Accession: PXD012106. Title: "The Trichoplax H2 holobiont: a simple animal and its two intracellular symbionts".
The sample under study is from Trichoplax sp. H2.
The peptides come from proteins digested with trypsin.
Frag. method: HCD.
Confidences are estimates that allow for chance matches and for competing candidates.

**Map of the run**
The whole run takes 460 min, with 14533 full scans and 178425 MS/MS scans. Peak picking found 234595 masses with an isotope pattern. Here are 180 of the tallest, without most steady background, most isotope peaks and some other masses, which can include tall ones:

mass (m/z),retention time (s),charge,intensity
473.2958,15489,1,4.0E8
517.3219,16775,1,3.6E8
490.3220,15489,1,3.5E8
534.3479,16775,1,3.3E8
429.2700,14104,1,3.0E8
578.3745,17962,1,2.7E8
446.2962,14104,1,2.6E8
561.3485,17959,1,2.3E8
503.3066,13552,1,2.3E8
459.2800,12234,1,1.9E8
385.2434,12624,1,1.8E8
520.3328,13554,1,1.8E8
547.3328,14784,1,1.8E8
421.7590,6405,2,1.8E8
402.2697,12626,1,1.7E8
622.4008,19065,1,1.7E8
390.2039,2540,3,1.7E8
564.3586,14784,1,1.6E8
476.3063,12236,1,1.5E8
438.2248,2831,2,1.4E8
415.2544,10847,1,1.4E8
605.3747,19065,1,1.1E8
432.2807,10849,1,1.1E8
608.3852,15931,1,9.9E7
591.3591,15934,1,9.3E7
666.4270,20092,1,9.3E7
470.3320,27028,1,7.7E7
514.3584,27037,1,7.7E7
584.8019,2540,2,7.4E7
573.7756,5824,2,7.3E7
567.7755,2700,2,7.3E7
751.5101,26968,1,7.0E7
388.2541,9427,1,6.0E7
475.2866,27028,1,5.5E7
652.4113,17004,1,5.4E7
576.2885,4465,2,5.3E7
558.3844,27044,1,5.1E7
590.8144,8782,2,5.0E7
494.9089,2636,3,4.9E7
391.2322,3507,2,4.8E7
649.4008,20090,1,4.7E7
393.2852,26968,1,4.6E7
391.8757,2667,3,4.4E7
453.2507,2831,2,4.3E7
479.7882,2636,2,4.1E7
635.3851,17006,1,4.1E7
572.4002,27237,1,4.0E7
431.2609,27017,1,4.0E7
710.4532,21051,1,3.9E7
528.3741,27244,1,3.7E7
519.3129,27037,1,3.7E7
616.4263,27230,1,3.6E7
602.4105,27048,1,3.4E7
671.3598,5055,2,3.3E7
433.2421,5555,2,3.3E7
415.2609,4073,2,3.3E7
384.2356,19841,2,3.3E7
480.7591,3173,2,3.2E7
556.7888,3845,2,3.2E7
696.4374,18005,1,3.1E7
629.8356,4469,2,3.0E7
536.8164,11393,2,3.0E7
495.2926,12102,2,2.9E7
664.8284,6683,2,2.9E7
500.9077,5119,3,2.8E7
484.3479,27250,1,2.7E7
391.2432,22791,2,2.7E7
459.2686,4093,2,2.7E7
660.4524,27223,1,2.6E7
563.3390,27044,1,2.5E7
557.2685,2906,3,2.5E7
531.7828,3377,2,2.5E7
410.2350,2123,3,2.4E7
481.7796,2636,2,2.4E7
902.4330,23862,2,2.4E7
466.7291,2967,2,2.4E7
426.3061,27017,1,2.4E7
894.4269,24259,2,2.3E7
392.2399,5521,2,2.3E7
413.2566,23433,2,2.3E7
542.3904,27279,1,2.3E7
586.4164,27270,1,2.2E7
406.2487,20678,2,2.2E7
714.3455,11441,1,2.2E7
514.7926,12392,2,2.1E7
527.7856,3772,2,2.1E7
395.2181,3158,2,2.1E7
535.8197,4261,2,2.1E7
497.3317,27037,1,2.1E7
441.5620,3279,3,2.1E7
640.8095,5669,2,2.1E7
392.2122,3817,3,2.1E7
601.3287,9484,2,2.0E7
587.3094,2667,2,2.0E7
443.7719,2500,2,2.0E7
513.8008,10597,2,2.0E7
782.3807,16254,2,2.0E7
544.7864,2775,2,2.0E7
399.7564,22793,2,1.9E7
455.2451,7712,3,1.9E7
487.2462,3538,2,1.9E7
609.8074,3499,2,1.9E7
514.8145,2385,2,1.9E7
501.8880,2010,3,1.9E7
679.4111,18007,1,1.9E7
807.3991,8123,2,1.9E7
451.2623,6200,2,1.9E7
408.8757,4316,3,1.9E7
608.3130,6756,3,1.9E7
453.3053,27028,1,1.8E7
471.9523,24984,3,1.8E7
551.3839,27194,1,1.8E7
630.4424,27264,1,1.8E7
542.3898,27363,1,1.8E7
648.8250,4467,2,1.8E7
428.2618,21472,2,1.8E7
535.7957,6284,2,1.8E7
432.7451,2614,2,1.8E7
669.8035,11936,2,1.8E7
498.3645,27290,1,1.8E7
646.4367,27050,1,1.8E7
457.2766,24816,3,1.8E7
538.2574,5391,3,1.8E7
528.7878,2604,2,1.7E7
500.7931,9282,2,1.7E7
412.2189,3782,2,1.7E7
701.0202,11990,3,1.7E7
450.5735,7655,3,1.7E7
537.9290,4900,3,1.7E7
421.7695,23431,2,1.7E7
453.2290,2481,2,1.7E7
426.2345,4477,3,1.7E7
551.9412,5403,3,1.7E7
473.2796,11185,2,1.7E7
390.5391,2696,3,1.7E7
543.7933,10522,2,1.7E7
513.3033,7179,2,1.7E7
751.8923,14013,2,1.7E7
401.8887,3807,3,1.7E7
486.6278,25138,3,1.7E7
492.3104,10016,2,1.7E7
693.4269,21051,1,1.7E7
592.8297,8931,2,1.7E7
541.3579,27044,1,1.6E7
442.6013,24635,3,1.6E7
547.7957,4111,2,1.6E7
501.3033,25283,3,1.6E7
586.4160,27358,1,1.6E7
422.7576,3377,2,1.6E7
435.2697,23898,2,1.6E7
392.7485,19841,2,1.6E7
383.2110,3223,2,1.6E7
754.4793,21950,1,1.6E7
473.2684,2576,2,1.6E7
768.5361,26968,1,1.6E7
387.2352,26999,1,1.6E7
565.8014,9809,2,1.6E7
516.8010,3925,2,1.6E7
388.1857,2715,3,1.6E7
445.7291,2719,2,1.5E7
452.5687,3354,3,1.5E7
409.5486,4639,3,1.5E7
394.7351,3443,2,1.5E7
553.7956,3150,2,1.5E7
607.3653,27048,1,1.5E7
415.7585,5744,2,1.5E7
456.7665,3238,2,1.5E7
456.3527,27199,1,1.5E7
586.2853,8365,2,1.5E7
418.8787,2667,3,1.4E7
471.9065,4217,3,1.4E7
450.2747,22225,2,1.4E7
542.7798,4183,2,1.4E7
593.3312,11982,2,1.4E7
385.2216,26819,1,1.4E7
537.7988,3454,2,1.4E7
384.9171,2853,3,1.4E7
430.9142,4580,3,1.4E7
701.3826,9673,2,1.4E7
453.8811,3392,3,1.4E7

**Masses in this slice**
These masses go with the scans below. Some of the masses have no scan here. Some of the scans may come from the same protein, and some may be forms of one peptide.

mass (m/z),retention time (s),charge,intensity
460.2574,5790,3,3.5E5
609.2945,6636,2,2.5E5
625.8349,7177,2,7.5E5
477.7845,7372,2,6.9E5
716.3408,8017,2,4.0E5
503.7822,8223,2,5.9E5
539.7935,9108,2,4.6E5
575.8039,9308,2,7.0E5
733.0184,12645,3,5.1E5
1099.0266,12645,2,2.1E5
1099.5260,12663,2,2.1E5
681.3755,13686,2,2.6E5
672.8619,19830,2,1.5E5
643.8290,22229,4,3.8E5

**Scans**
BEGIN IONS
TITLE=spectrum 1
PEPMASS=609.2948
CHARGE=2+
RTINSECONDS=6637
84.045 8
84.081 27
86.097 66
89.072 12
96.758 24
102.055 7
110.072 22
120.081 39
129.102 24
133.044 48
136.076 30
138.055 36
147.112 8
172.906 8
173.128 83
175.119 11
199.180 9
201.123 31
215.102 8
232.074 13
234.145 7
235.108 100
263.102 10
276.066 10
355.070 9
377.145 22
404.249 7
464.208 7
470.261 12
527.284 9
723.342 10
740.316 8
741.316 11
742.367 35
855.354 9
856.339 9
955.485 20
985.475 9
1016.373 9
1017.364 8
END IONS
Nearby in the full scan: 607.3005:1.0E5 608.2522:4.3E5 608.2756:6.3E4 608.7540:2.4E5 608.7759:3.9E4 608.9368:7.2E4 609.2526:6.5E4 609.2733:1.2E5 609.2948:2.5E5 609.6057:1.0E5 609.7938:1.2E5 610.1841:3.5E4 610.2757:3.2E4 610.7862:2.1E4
Explained peaks: 147.112 y1, 470.261 y4, 527.284 y5, 742.367 y7, 955.485 y10, 263.102 b2, 377.145 b4, 129.102 y1-H2O, 235.108 a2, 84.045 imm E-H2O, 84.081 imm K-NH3, 102.055 imm E, 120.081 imm F
ID: DFGGVTNGPPEK
Reliability: firm
Source protein: Very long-chain specific acyl-CoA dehydrogenase, mitochondrial (TRIADDRAFT_20833, B3RN56, Trichoplax adhaerens)

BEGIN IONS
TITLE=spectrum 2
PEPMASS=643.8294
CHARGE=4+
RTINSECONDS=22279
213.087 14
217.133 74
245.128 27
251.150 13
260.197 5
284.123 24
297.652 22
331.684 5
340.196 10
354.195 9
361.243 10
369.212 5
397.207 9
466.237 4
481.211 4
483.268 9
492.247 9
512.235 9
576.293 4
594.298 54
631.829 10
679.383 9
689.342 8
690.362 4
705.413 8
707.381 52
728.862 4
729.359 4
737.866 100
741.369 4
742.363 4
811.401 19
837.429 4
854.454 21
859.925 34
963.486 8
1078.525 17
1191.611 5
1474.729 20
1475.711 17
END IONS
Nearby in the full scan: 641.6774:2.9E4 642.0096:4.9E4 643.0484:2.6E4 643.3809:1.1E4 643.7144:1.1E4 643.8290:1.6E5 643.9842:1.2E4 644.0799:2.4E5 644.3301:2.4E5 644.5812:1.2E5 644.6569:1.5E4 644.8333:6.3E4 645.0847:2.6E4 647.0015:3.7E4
Explained peaks: 260.197 y2, 361.243 y3, 705.413 y6, 963.486 y8, 1078.525 y9, 1191.611 y10, 631.829 y11++, 689.342 y12++, 1474.729 y13, 737.866 y13++, 492.247 y13+++, 811.401 y14++, 859.925 y15++, 251.150 b2, 466.237 b4, 594.298 b5, 297.652 b5++, 707.381 b6, 354.195 b6++, 854.454 b7, 728.862 y13-H2O++, 729.359 y13-NH3++, 576.293 b5-H2O, 690.362 b6-NH3, 837.429 b7-NH3, 679.383 a6, 213.087 internal PD, 217.133 internal FP-CO, 245.128 internal FP, 284.123 internal PDA, 397.207 internal PDAL, 481.211 internal HSQQ, 512.235 internal PDALD
ID: IHSQQLFPFPDALDEESKETIK
Reliability: firm
Source protein: Very long-chain specific acyl-CoA dehydrogenase, mitochondrial (TRIADDRAFT_20833, B3RN56, Trichoplax adhaerens)

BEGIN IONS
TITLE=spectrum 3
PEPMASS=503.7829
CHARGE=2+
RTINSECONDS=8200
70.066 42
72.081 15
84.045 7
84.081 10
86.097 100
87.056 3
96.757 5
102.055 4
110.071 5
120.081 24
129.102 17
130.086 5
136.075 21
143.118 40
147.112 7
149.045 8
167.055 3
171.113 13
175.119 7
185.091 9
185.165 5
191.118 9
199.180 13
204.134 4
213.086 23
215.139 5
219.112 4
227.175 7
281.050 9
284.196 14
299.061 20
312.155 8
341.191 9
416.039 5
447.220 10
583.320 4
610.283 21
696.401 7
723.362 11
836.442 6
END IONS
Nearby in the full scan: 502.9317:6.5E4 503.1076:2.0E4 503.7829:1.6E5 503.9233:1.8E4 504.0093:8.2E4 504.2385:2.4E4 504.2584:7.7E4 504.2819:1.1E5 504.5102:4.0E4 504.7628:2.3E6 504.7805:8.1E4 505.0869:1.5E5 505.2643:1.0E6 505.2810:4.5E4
Explained peaks: 147.112 y1, 447.220 y4, 610.283 y5, 723.362 y6, 836.442 y7, 171.113 b2, 284.196 b3, 129.102 y1-H2O, 130.086 y1-NH3, 143.118 a2, 199.180 internal IL-CO, 227.175 internal IL, 84.045 imm E-H2O, 84.081 imm K-NH3, 86.097 imm L/I, 87.056 imm N, 102.055 imm E, 136.075 imm Y
ID: GILLYGNEK
Reliability: firm
Source protein: Very long-chain specific acyl-CoA dehydrogenase, mitochondrial (TRIADDRAFT_20833, B3RN56, Trichoplax adhaerens)

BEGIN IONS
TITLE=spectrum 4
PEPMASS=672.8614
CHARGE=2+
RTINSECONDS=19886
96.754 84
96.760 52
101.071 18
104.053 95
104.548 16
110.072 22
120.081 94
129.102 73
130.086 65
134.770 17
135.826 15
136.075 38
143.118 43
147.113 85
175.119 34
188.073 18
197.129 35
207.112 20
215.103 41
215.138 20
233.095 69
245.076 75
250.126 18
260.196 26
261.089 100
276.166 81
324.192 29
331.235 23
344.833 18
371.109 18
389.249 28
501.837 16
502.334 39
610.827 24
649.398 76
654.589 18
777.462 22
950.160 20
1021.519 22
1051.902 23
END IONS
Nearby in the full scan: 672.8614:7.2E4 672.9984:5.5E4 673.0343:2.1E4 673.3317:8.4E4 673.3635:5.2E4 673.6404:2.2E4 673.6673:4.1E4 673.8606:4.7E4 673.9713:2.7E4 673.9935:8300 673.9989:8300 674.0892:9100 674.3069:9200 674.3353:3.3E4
Explained peaks: 175.119 y1, 276.166 y2, 389.249 y3, 502.334 y4, 649.398 y5, 777.462 y6, 1021.519 y8, 324.192 b3, 207.112 b2-H2O, 197.129 a2, 101.071 imm Q, 120.081 imm F
ID: (-17.03)-QIVDEQFLLTR
Reliability: firm
Source protein: Very long-chain specific acyl-CoA dehydrogenase, mitochondrial (TRIADDRAFT_20833, B3RN56, Trichoplax adhaerens)

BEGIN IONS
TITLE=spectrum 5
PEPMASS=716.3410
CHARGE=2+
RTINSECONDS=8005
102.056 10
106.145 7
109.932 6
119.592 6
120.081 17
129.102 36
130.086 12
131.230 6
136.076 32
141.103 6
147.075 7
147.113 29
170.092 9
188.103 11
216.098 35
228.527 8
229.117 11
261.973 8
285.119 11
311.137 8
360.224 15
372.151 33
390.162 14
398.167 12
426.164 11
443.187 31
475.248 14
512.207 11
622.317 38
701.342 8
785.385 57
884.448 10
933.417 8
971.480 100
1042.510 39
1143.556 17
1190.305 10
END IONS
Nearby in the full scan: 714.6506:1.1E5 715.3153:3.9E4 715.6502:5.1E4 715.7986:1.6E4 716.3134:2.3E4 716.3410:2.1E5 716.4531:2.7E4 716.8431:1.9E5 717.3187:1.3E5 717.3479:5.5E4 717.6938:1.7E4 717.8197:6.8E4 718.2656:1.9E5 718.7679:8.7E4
Explained peaks: 147.113 y1, 360.224 y3, 475.248 y4, 622.317 y5, 785.385 y6, 884.448 y7, 971.480 y8, 1042.510 y9, 1143.556 y10, 390.162 b4, 129.102 y1-H2O, 130.086 y1-NH3, 372.151 b4-H2O, 443.187 b5-H2O, 147.075 a2, 188.103 internal NT-CO, 216.098 internal NT, 311.137 internal YF, 426.164 internal YFD, 120.081 imm F, 136.076 imm Y
ID: SSNTASVYFDNVK
Reliability: firm
Source protein: Very long-chain specific acyl-CoA dehydrogenase, mitochondrial (TRIADDRAFT_20833, B3RN56, Trichoplax adhaerens)

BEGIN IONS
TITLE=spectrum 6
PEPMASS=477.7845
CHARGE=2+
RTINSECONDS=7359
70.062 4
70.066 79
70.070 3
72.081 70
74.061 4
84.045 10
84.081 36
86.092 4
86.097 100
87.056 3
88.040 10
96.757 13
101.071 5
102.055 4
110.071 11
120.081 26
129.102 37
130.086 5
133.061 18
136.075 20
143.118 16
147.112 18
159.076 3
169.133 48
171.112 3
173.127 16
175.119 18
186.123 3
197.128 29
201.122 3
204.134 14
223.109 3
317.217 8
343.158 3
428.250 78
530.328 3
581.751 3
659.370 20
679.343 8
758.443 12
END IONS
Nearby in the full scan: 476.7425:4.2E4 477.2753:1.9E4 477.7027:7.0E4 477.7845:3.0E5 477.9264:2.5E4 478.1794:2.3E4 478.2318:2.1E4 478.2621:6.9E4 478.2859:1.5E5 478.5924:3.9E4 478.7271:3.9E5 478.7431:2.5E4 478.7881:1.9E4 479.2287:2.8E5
Explained peaks: 147.112 y1, 204.134 y2, 317.217 y3, 530.328 y5, 659.370 y6, 758.443 y7, 428.250 y8++, 197.128 b2, 129.102 y1-H2O, 130.086 y1-NH3, 186.123 y2-H2O, 169.133 a2, 143.118 internal LG-CO, 171.112 internal LG, 343.158 internal VEN, 70.066 imm P, 72.081 imm V, 84.045 imm E-H2O, 84.081 imm K-NH3, 86.097 imm L/I, 87.056 imm N, 102.055 imm E
ID: VPVENVLGK
Reliability: firm
Source protein: Very long-chain specific acyl-CoA dehydrogenase, mitochondrial (TRIADDRAFT_20833, B3RN56, Trichoplax adhaerens)

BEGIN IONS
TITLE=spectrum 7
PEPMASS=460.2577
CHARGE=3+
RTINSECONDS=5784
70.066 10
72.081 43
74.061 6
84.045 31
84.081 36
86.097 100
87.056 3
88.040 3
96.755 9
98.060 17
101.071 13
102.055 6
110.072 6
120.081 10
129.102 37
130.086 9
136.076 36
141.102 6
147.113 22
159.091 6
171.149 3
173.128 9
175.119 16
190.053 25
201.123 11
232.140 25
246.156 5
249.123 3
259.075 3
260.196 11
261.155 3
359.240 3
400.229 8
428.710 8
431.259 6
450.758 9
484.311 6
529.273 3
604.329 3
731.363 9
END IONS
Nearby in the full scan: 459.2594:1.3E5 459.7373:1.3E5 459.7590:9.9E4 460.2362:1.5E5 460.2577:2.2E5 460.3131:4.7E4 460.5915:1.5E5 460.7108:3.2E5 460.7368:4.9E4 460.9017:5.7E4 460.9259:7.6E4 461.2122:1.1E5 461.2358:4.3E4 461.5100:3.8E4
Explained peaks: 147.113 y1, 74.061 y1++, 604.329 y5, 484.311 b4, 129.102 y1-H2O, 130.086 y1-NH3, 84.045 imm E-H2O, 84.081 imm K-NH3, 86.097 imm L/I, 101.071 imm Q, 102.055 imm E, 136.076 imm Y
ID: KLIEYQSIQEK
Reliability: good
Source protein: Very long-chain specific acyl-CoA dehydrogenase, mitochondrial (TRIADDRAFT_20833, B3RN56, Trichoplax adhaerens)

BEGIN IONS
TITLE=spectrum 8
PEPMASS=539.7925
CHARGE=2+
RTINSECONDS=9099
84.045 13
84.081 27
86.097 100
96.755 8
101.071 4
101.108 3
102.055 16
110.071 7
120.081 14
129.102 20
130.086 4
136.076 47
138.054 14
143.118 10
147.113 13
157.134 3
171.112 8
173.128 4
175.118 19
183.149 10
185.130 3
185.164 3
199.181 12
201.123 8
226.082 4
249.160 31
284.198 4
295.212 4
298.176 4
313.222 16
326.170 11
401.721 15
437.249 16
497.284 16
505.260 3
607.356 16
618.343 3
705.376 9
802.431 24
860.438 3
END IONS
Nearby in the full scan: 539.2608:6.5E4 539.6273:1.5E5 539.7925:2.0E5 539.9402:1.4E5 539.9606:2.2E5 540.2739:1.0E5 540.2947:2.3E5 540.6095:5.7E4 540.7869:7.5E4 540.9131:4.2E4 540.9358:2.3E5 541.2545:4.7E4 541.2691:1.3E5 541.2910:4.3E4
Explained peaks: 147.113 y1, 505.260 y5, 618.343 y6, 705.376 y7, 802.431 y8, 401.721 y8++, 129.102 y1-H2O, 130.086 y1-NH3, 249.160 a2, 173.128 internal SL-CO, 201.123 internal SL, 298.176 internal LPS, 84.081 imm K-NH3, 86.097 imm L/I, 101.108 imm K, 136.076 imm Y
ID: YLPSLVSGDK
Reliability: firm
Source protein: Very long-chain specific acyl-CoA dehydrogenase, mitochondrial (TRIADDRAFT_20833, B3RN56, Trichoplax adhaerens)

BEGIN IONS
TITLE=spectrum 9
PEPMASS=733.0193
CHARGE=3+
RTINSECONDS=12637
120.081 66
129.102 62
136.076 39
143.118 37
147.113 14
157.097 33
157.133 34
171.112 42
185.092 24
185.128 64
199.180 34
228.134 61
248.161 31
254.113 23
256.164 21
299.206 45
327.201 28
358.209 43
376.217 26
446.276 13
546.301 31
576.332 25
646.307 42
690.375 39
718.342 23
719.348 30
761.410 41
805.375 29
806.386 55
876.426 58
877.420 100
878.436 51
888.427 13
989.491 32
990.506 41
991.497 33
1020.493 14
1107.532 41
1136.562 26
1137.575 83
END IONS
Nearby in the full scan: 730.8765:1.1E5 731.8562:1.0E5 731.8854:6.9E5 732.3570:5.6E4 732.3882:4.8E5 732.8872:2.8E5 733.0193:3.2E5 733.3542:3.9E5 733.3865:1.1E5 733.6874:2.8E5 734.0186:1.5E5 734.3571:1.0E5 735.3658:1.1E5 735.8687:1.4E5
Explained peaks: 147.113 y1, 248.161 y2, 376.217 y3, 576.332 y5, 690.375 y6, 761.410 y7, 876.426 y8, 1020.493 y10, 1107.532 y11, 646.307 y13++, 185.128 b2, 256.164 b3, 129.102 y1-H2O, 358.209 y3-H2O, 888.427 b8-H2O, 157.133 a2, 120.081 imm F
ID: LAAFC(+57.02)LTEPSSGSDANSIQTK
Reliability: firm
Source protein: Very long-chain specific acyl-CoA dehydrogenase, mitochondrial (TRIADDRAFT_20833, B3RN56, Trichoplax adhaerens)

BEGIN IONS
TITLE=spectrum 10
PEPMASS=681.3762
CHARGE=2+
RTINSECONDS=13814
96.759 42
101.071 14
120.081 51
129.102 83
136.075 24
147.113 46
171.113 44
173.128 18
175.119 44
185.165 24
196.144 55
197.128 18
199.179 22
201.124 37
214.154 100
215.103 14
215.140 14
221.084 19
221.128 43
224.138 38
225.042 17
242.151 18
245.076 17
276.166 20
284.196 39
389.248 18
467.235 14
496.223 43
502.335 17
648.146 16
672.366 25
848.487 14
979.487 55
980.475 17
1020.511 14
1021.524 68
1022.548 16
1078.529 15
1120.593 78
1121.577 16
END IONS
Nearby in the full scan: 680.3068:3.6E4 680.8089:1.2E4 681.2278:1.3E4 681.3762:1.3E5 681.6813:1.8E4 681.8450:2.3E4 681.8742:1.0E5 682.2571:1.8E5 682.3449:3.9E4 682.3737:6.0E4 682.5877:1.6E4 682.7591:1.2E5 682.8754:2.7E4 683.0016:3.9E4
Against scan 4, the neutral mass is about 17.03 Da heavier. Recurring here: scan 4's y1, y2, y3, y4 and y8.
Explained peaks: 175.119 y1, 276.166 y2, 389.248 y3, 502.335 y4, 1021.524 y8, 1120.593 y9, 242.151 b2, 224.138 b2-H2O, 101.071 a1, 214.154 a2, 672.366 precursor-H2O++, 120.081 imm F
ID: QIVDEQFLLTR
Reliability: firm
Source protein: Very long-chain specific acyl-CoA dehydrogenase, mitochondrial (TRIADDRAFT_20833, B3RN56, Trichoplax adhaerens)

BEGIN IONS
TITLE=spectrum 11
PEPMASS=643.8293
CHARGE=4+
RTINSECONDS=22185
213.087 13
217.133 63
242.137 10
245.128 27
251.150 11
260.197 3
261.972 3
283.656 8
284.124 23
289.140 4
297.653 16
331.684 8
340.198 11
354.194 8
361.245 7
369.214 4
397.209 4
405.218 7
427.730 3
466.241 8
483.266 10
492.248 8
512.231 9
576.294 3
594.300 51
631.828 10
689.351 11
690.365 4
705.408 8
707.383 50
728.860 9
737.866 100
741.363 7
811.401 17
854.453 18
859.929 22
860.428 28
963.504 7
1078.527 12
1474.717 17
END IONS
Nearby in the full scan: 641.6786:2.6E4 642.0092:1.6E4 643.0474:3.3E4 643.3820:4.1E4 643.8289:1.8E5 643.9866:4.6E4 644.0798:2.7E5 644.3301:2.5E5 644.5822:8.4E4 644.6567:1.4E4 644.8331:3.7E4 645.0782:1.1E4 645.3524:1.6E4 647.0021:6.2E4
Same precursor as scan 2, but 2 min earlier. Shared peaks include scan 2's y8, y9, y11++, y13, y13++, y13+++, y14++ and y15++.
Explained peaks: 260.197 y2, 361.245 y3, 705.408 y6, 963.504 y8, 1078.527 y9, 631.828 y11++, 1474.717 y13, 737.866 y13++, 492.248 y13+++, 811.401 y14++, 859.929 y15++, 251.150 b2, 466.241 b4, 594.300 b5, 297.653 b5++, 707.383 b6, 354.194 b6++, 854.453 b7, 427.730 b7++, 728.860 y13-H2O++, 576.294 b5-H2O, 289.140 b5-NH3++, 690.365 b6-NH3, 213.087 internal PD, 217.133 internal FP-CO, 245.128 internal FP, 284.124 internal PDA, 397.209 internal PDAL, 860.428 y15++ iso1
ID: IHSQQLFPFPDALDEESKETIK
Reliability: firm
Source protein: Very long-chain specific acyl-CoA dehydrogenase, mitochondrial (TRIADDRAFT_20833, B3RN56, Trichoplax adhaerens)

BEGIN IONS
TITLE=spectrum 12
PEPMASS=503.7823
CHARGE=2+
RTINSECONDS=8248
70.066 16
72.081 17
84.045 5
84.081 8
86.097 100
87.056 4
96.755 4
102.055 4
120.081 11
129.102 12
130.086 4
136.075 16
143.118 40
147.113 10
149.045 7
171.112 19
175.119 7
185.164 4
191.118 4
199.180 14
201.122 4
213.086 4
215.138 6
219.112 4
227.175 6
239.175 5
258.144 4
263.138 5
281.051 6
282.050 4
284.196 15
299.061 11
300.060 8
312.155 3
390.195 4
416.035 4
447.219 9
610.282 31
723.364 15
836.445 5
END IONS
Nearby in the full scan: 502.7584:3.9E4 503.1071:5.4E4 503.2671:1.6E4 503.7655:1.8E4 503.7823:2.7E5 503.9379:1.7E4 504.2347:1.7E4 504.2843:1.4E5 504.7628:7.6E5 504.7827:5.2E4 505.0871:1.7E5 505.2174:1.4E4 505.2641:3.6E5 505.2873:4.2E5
The same precursor as scan 3. Shared peaks include that scan's b2, b3, y1, y4, y5, y6 and y7.
Explained peaks: 147.113 y1, 390.195 y3, 447.219 y4, 610.282 y5, 723.364 y6, 836.445 y7, 171.112 b2, 284.196 b3, 129.102 y1-H2O, 130.086 y1-NH3, 258.144 y2-H2O, 143.118 a2, 199.180 internal IL-CO, 227.175 internal IL, 84.045 imm E-H2O, 84.081 imm K-NH3, 86.097 imm L/I, 87.056 imm N, 102.055 imm E, 136.075 imm Y
ID: GILLYGNEK
Reliability: firm
Source protein: Very long-chain specific acyl-CoA dehydrogenase, mitochondrial (TRIADDRAFT_20833, B3RN56, Trichoplax adhaerens)

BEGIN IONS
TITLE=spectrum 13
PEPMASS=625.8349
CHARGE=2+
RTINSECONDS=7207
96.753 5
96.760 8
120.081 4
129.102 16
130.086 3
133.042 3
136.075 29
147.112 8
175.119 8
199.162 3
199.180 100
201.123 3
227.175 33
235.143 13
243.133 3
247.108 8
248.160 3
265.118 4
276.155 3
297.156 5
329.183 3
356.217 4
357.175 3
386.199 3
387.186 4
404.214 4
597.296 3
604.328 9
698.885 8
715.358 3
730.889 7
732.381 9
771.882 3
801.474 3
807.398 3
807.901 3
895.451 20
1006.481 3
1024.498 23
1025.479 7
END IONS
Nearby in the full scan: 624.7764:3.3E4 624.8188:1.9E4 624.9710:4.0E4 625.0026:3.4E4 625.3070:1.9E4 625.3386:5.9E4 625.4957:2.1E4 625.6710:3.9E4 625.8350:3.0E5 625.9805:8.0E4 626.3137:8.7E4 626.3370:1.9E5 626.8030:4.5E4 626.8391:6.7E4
Compared with scan 7, the neutral mass is about 128.10 Da lighter. The peaks in common include scan 7's y1 and y5. Moved by the same mass: scan 7's b4 to 356.217 (b3 here).
Explained peaks: 147.112 y1, 276.155 y2, 404.214 y3, 604.328 y5, 732.381 y6, 895.451 y7, 1024.498 y8, 227.175 b2, 356.217 b3, 129.102 y1-H2O, 130.086 y1-NH3, 386.199 y3-H2O, 387.186 y3-NH3, 715.358 y6-NH3, 1006.481 y8-H2O, 199.180 a2, 201.123 internal SI, 243.133 internal IE, 329.183 internal QSI, 136.075 imm Y
ID: LIEYQSIQEK
Reliability: firm
Source protein: Very long-chain specific acyl-CoA dehydrogenase, mitochondrial (TRIADDRAFT_20833, B3RN56, Trichoplax adhaerens)

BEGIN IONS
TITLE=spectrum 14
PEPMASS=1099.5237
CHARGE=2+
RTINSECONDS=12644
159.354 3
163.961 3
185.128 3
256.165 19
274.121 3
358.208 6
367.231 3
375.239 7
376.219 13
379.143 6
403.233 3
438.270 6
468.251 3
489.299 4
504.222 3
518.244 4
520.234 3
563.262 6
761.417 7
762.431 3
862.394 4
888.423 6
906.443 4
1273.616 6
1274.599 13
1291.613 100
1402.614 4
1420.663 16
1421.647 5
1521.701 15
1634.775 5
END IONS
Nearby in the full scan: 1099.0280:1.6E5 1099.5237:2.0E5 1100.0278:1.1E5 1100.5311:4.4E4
Explained peaks: 376.219 y3, 489.299 y4, 761.417 y7, 1291.613 y13, 1420.663 y14, 1521.701 y15, 1634.775 y16, 185.128 b2, 256.165 b3, 403.233 b4, 563.262 b5, 906.443 b8, 358.208 y3-H2O, 1273.616 y13-H2O, 1274.599 y13-NH3, 888.423 b8-H2O, 375.239 a4, 274.121 internal C(+57.02)L, 379.143 internal AFC(+57.02)
ID: LAAFC(+57.02)LTEPSSGSDANSIQTK with an M+1 precursor
Reliability: firm
Source protein: Very long-chain specific acyl-CoA dehydrogenase, mitochondrial (TRIADDRAFT_20833, B3RN56, Trichoplax adhaerens)

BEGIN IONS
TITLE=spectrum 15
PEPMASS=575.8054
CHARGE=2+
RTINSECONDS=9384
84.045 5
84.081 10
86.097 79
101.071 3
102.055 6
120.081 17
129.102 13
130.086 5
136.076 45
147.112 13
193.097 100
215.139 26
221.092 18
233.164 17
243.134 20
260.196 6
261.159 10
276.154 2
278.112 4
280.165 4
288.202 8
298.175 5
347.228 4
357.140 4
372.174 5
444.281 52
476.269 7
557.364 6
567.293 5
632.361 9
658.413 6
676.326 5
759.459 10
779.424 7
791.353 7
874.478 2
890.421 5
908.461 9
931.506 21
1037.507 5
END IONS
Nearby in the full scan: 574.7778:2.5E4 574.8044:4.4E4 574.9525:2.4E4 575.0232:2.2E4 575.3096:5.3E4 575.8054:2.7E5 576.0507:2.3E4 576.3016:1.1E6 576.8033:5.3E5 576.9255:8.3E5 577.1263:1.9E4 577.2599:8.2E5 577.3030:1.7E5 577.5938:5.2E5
Explained peaks: 147.112 y1, 276.154 y2, 476.269 y4, 632.361 y6, 779.424 y7, 908.461 y8, 1037.507 y9, 243.134 b2, 372.174 b3, 129.102 y1-H2O, 130.086 y1-NH3, 215.139 a2, 567.293 precursor-NH3++, 84.045 imm E-H2O, 84.081 imm K-NH3, 86.097 imm L/I, 102.055 imm E, 120.081 imm F
ID: IEEFGVTVEK
Reliability: firm
Source protein: Very long-chain specific acyl-CoA dehydrogenase, mitochondrial (TRIADDRAFT_20833, B3RN56, Trichoplax adhaerens)
Probably co-isolated: GYGDTTIPSLK [z=2] - 221.092 b2, 260.196 y2, 278.112 b3, 347.228 y3, 444.281 y4, 557.364 y5, 658.413 y6, 759.459 y7, 874.478 y8, 931.506 y9

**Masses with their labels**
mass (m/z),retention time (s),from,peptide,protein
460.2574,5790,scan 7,KLIEYQSIQEK,"Very long-chain specific acyl-CoA dehydrogenase, mitochondrial (B3RN56)"
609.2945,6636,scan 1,DFGGVTNGPPEK,"Very long-chain specific acyl-CoA dehydrogenase, mitochondrial (B3RN56)"
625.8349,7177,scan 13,LIEYQSIQEK,"Very long-chain specific acyl-CoA dehydrogenase, mitochondrial (B3RN56)"
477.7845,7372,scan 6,VPVENVLGK,"Very long-chain specific acyl-CoA dehydrogenase, mitochondrial (B3RN56)"
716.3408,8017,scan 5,SSNTASVYFDNVK,"Very long-chain specific acyl-CoA dehydrogenase, mitochondrial (B3RN56)"
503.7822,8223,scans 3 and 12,GILLYGNEK,"Very long-chain specific acyl-CoA dehydrogenase, mitochondrial (B3RN56)"
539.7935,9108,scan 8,YLPSLVSGDK,"Very long-chain specific acyl-CoA dehydrogenase, mitochondrial (B3RN56)"
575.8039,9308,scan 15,IEEFGVTVEK,"Very long-chain specific acyl-CoA dehydrogenase, mitochondrial (B3RN56)"
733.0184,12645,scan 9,LAAFC(+57.02)LTEPSSGSDANSIQTK,"Very long-chain specific acyl-CoA dehydrogenase, mitochondrial (B3RN56)"
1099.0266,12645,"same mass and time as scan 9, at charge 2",LAAFC(+57.02)LTEPSSGSDANSIQTK,"Very long-chain specific acyl-CoA dehydrogenase, mitochondrial (B3RN56)"
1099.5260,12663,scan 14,LAAFC(+57.02)LTEPSSGSDANSIQTK with an M+1 precursor,"Very long-chain specific acyl-CoA dehydrogenase, mitochondrial (B3RN56)"
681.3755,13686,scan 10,QIVDEQFLLTR,"Very long-chain specific acyl-CoA dehydrogenase, mitochondrial (B3RN56)"
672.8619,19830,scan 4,(-17.03)-QIVDEQFLLTR,"Very long-chain specific acyl-CoA dehydrogenase, mitochondrial (B3RN56)"
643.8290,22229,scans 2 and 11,IHSQQLFPFPDALDEESKETIK,"Very long-chain specific acyl-CoA dehydrogenase, mitochondrial (B3RN56)"

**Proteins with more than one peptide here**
- Scans 1, 2, 3, 4, 5, 6, 7, 8, 9, 10, 11, 12, 13, 14 and 15: 11 peptides of Very long-chain specific acyl-CoA dehydrogenase, mitochondrial (TRIADDRAFT_20833, B3RN56, Trichoplax adhaerens). These scans cover residues 61-82, 167-175, 180-210, 266-277, 283-304, 351-361, 519-528 and 536-546 of its 633 residues.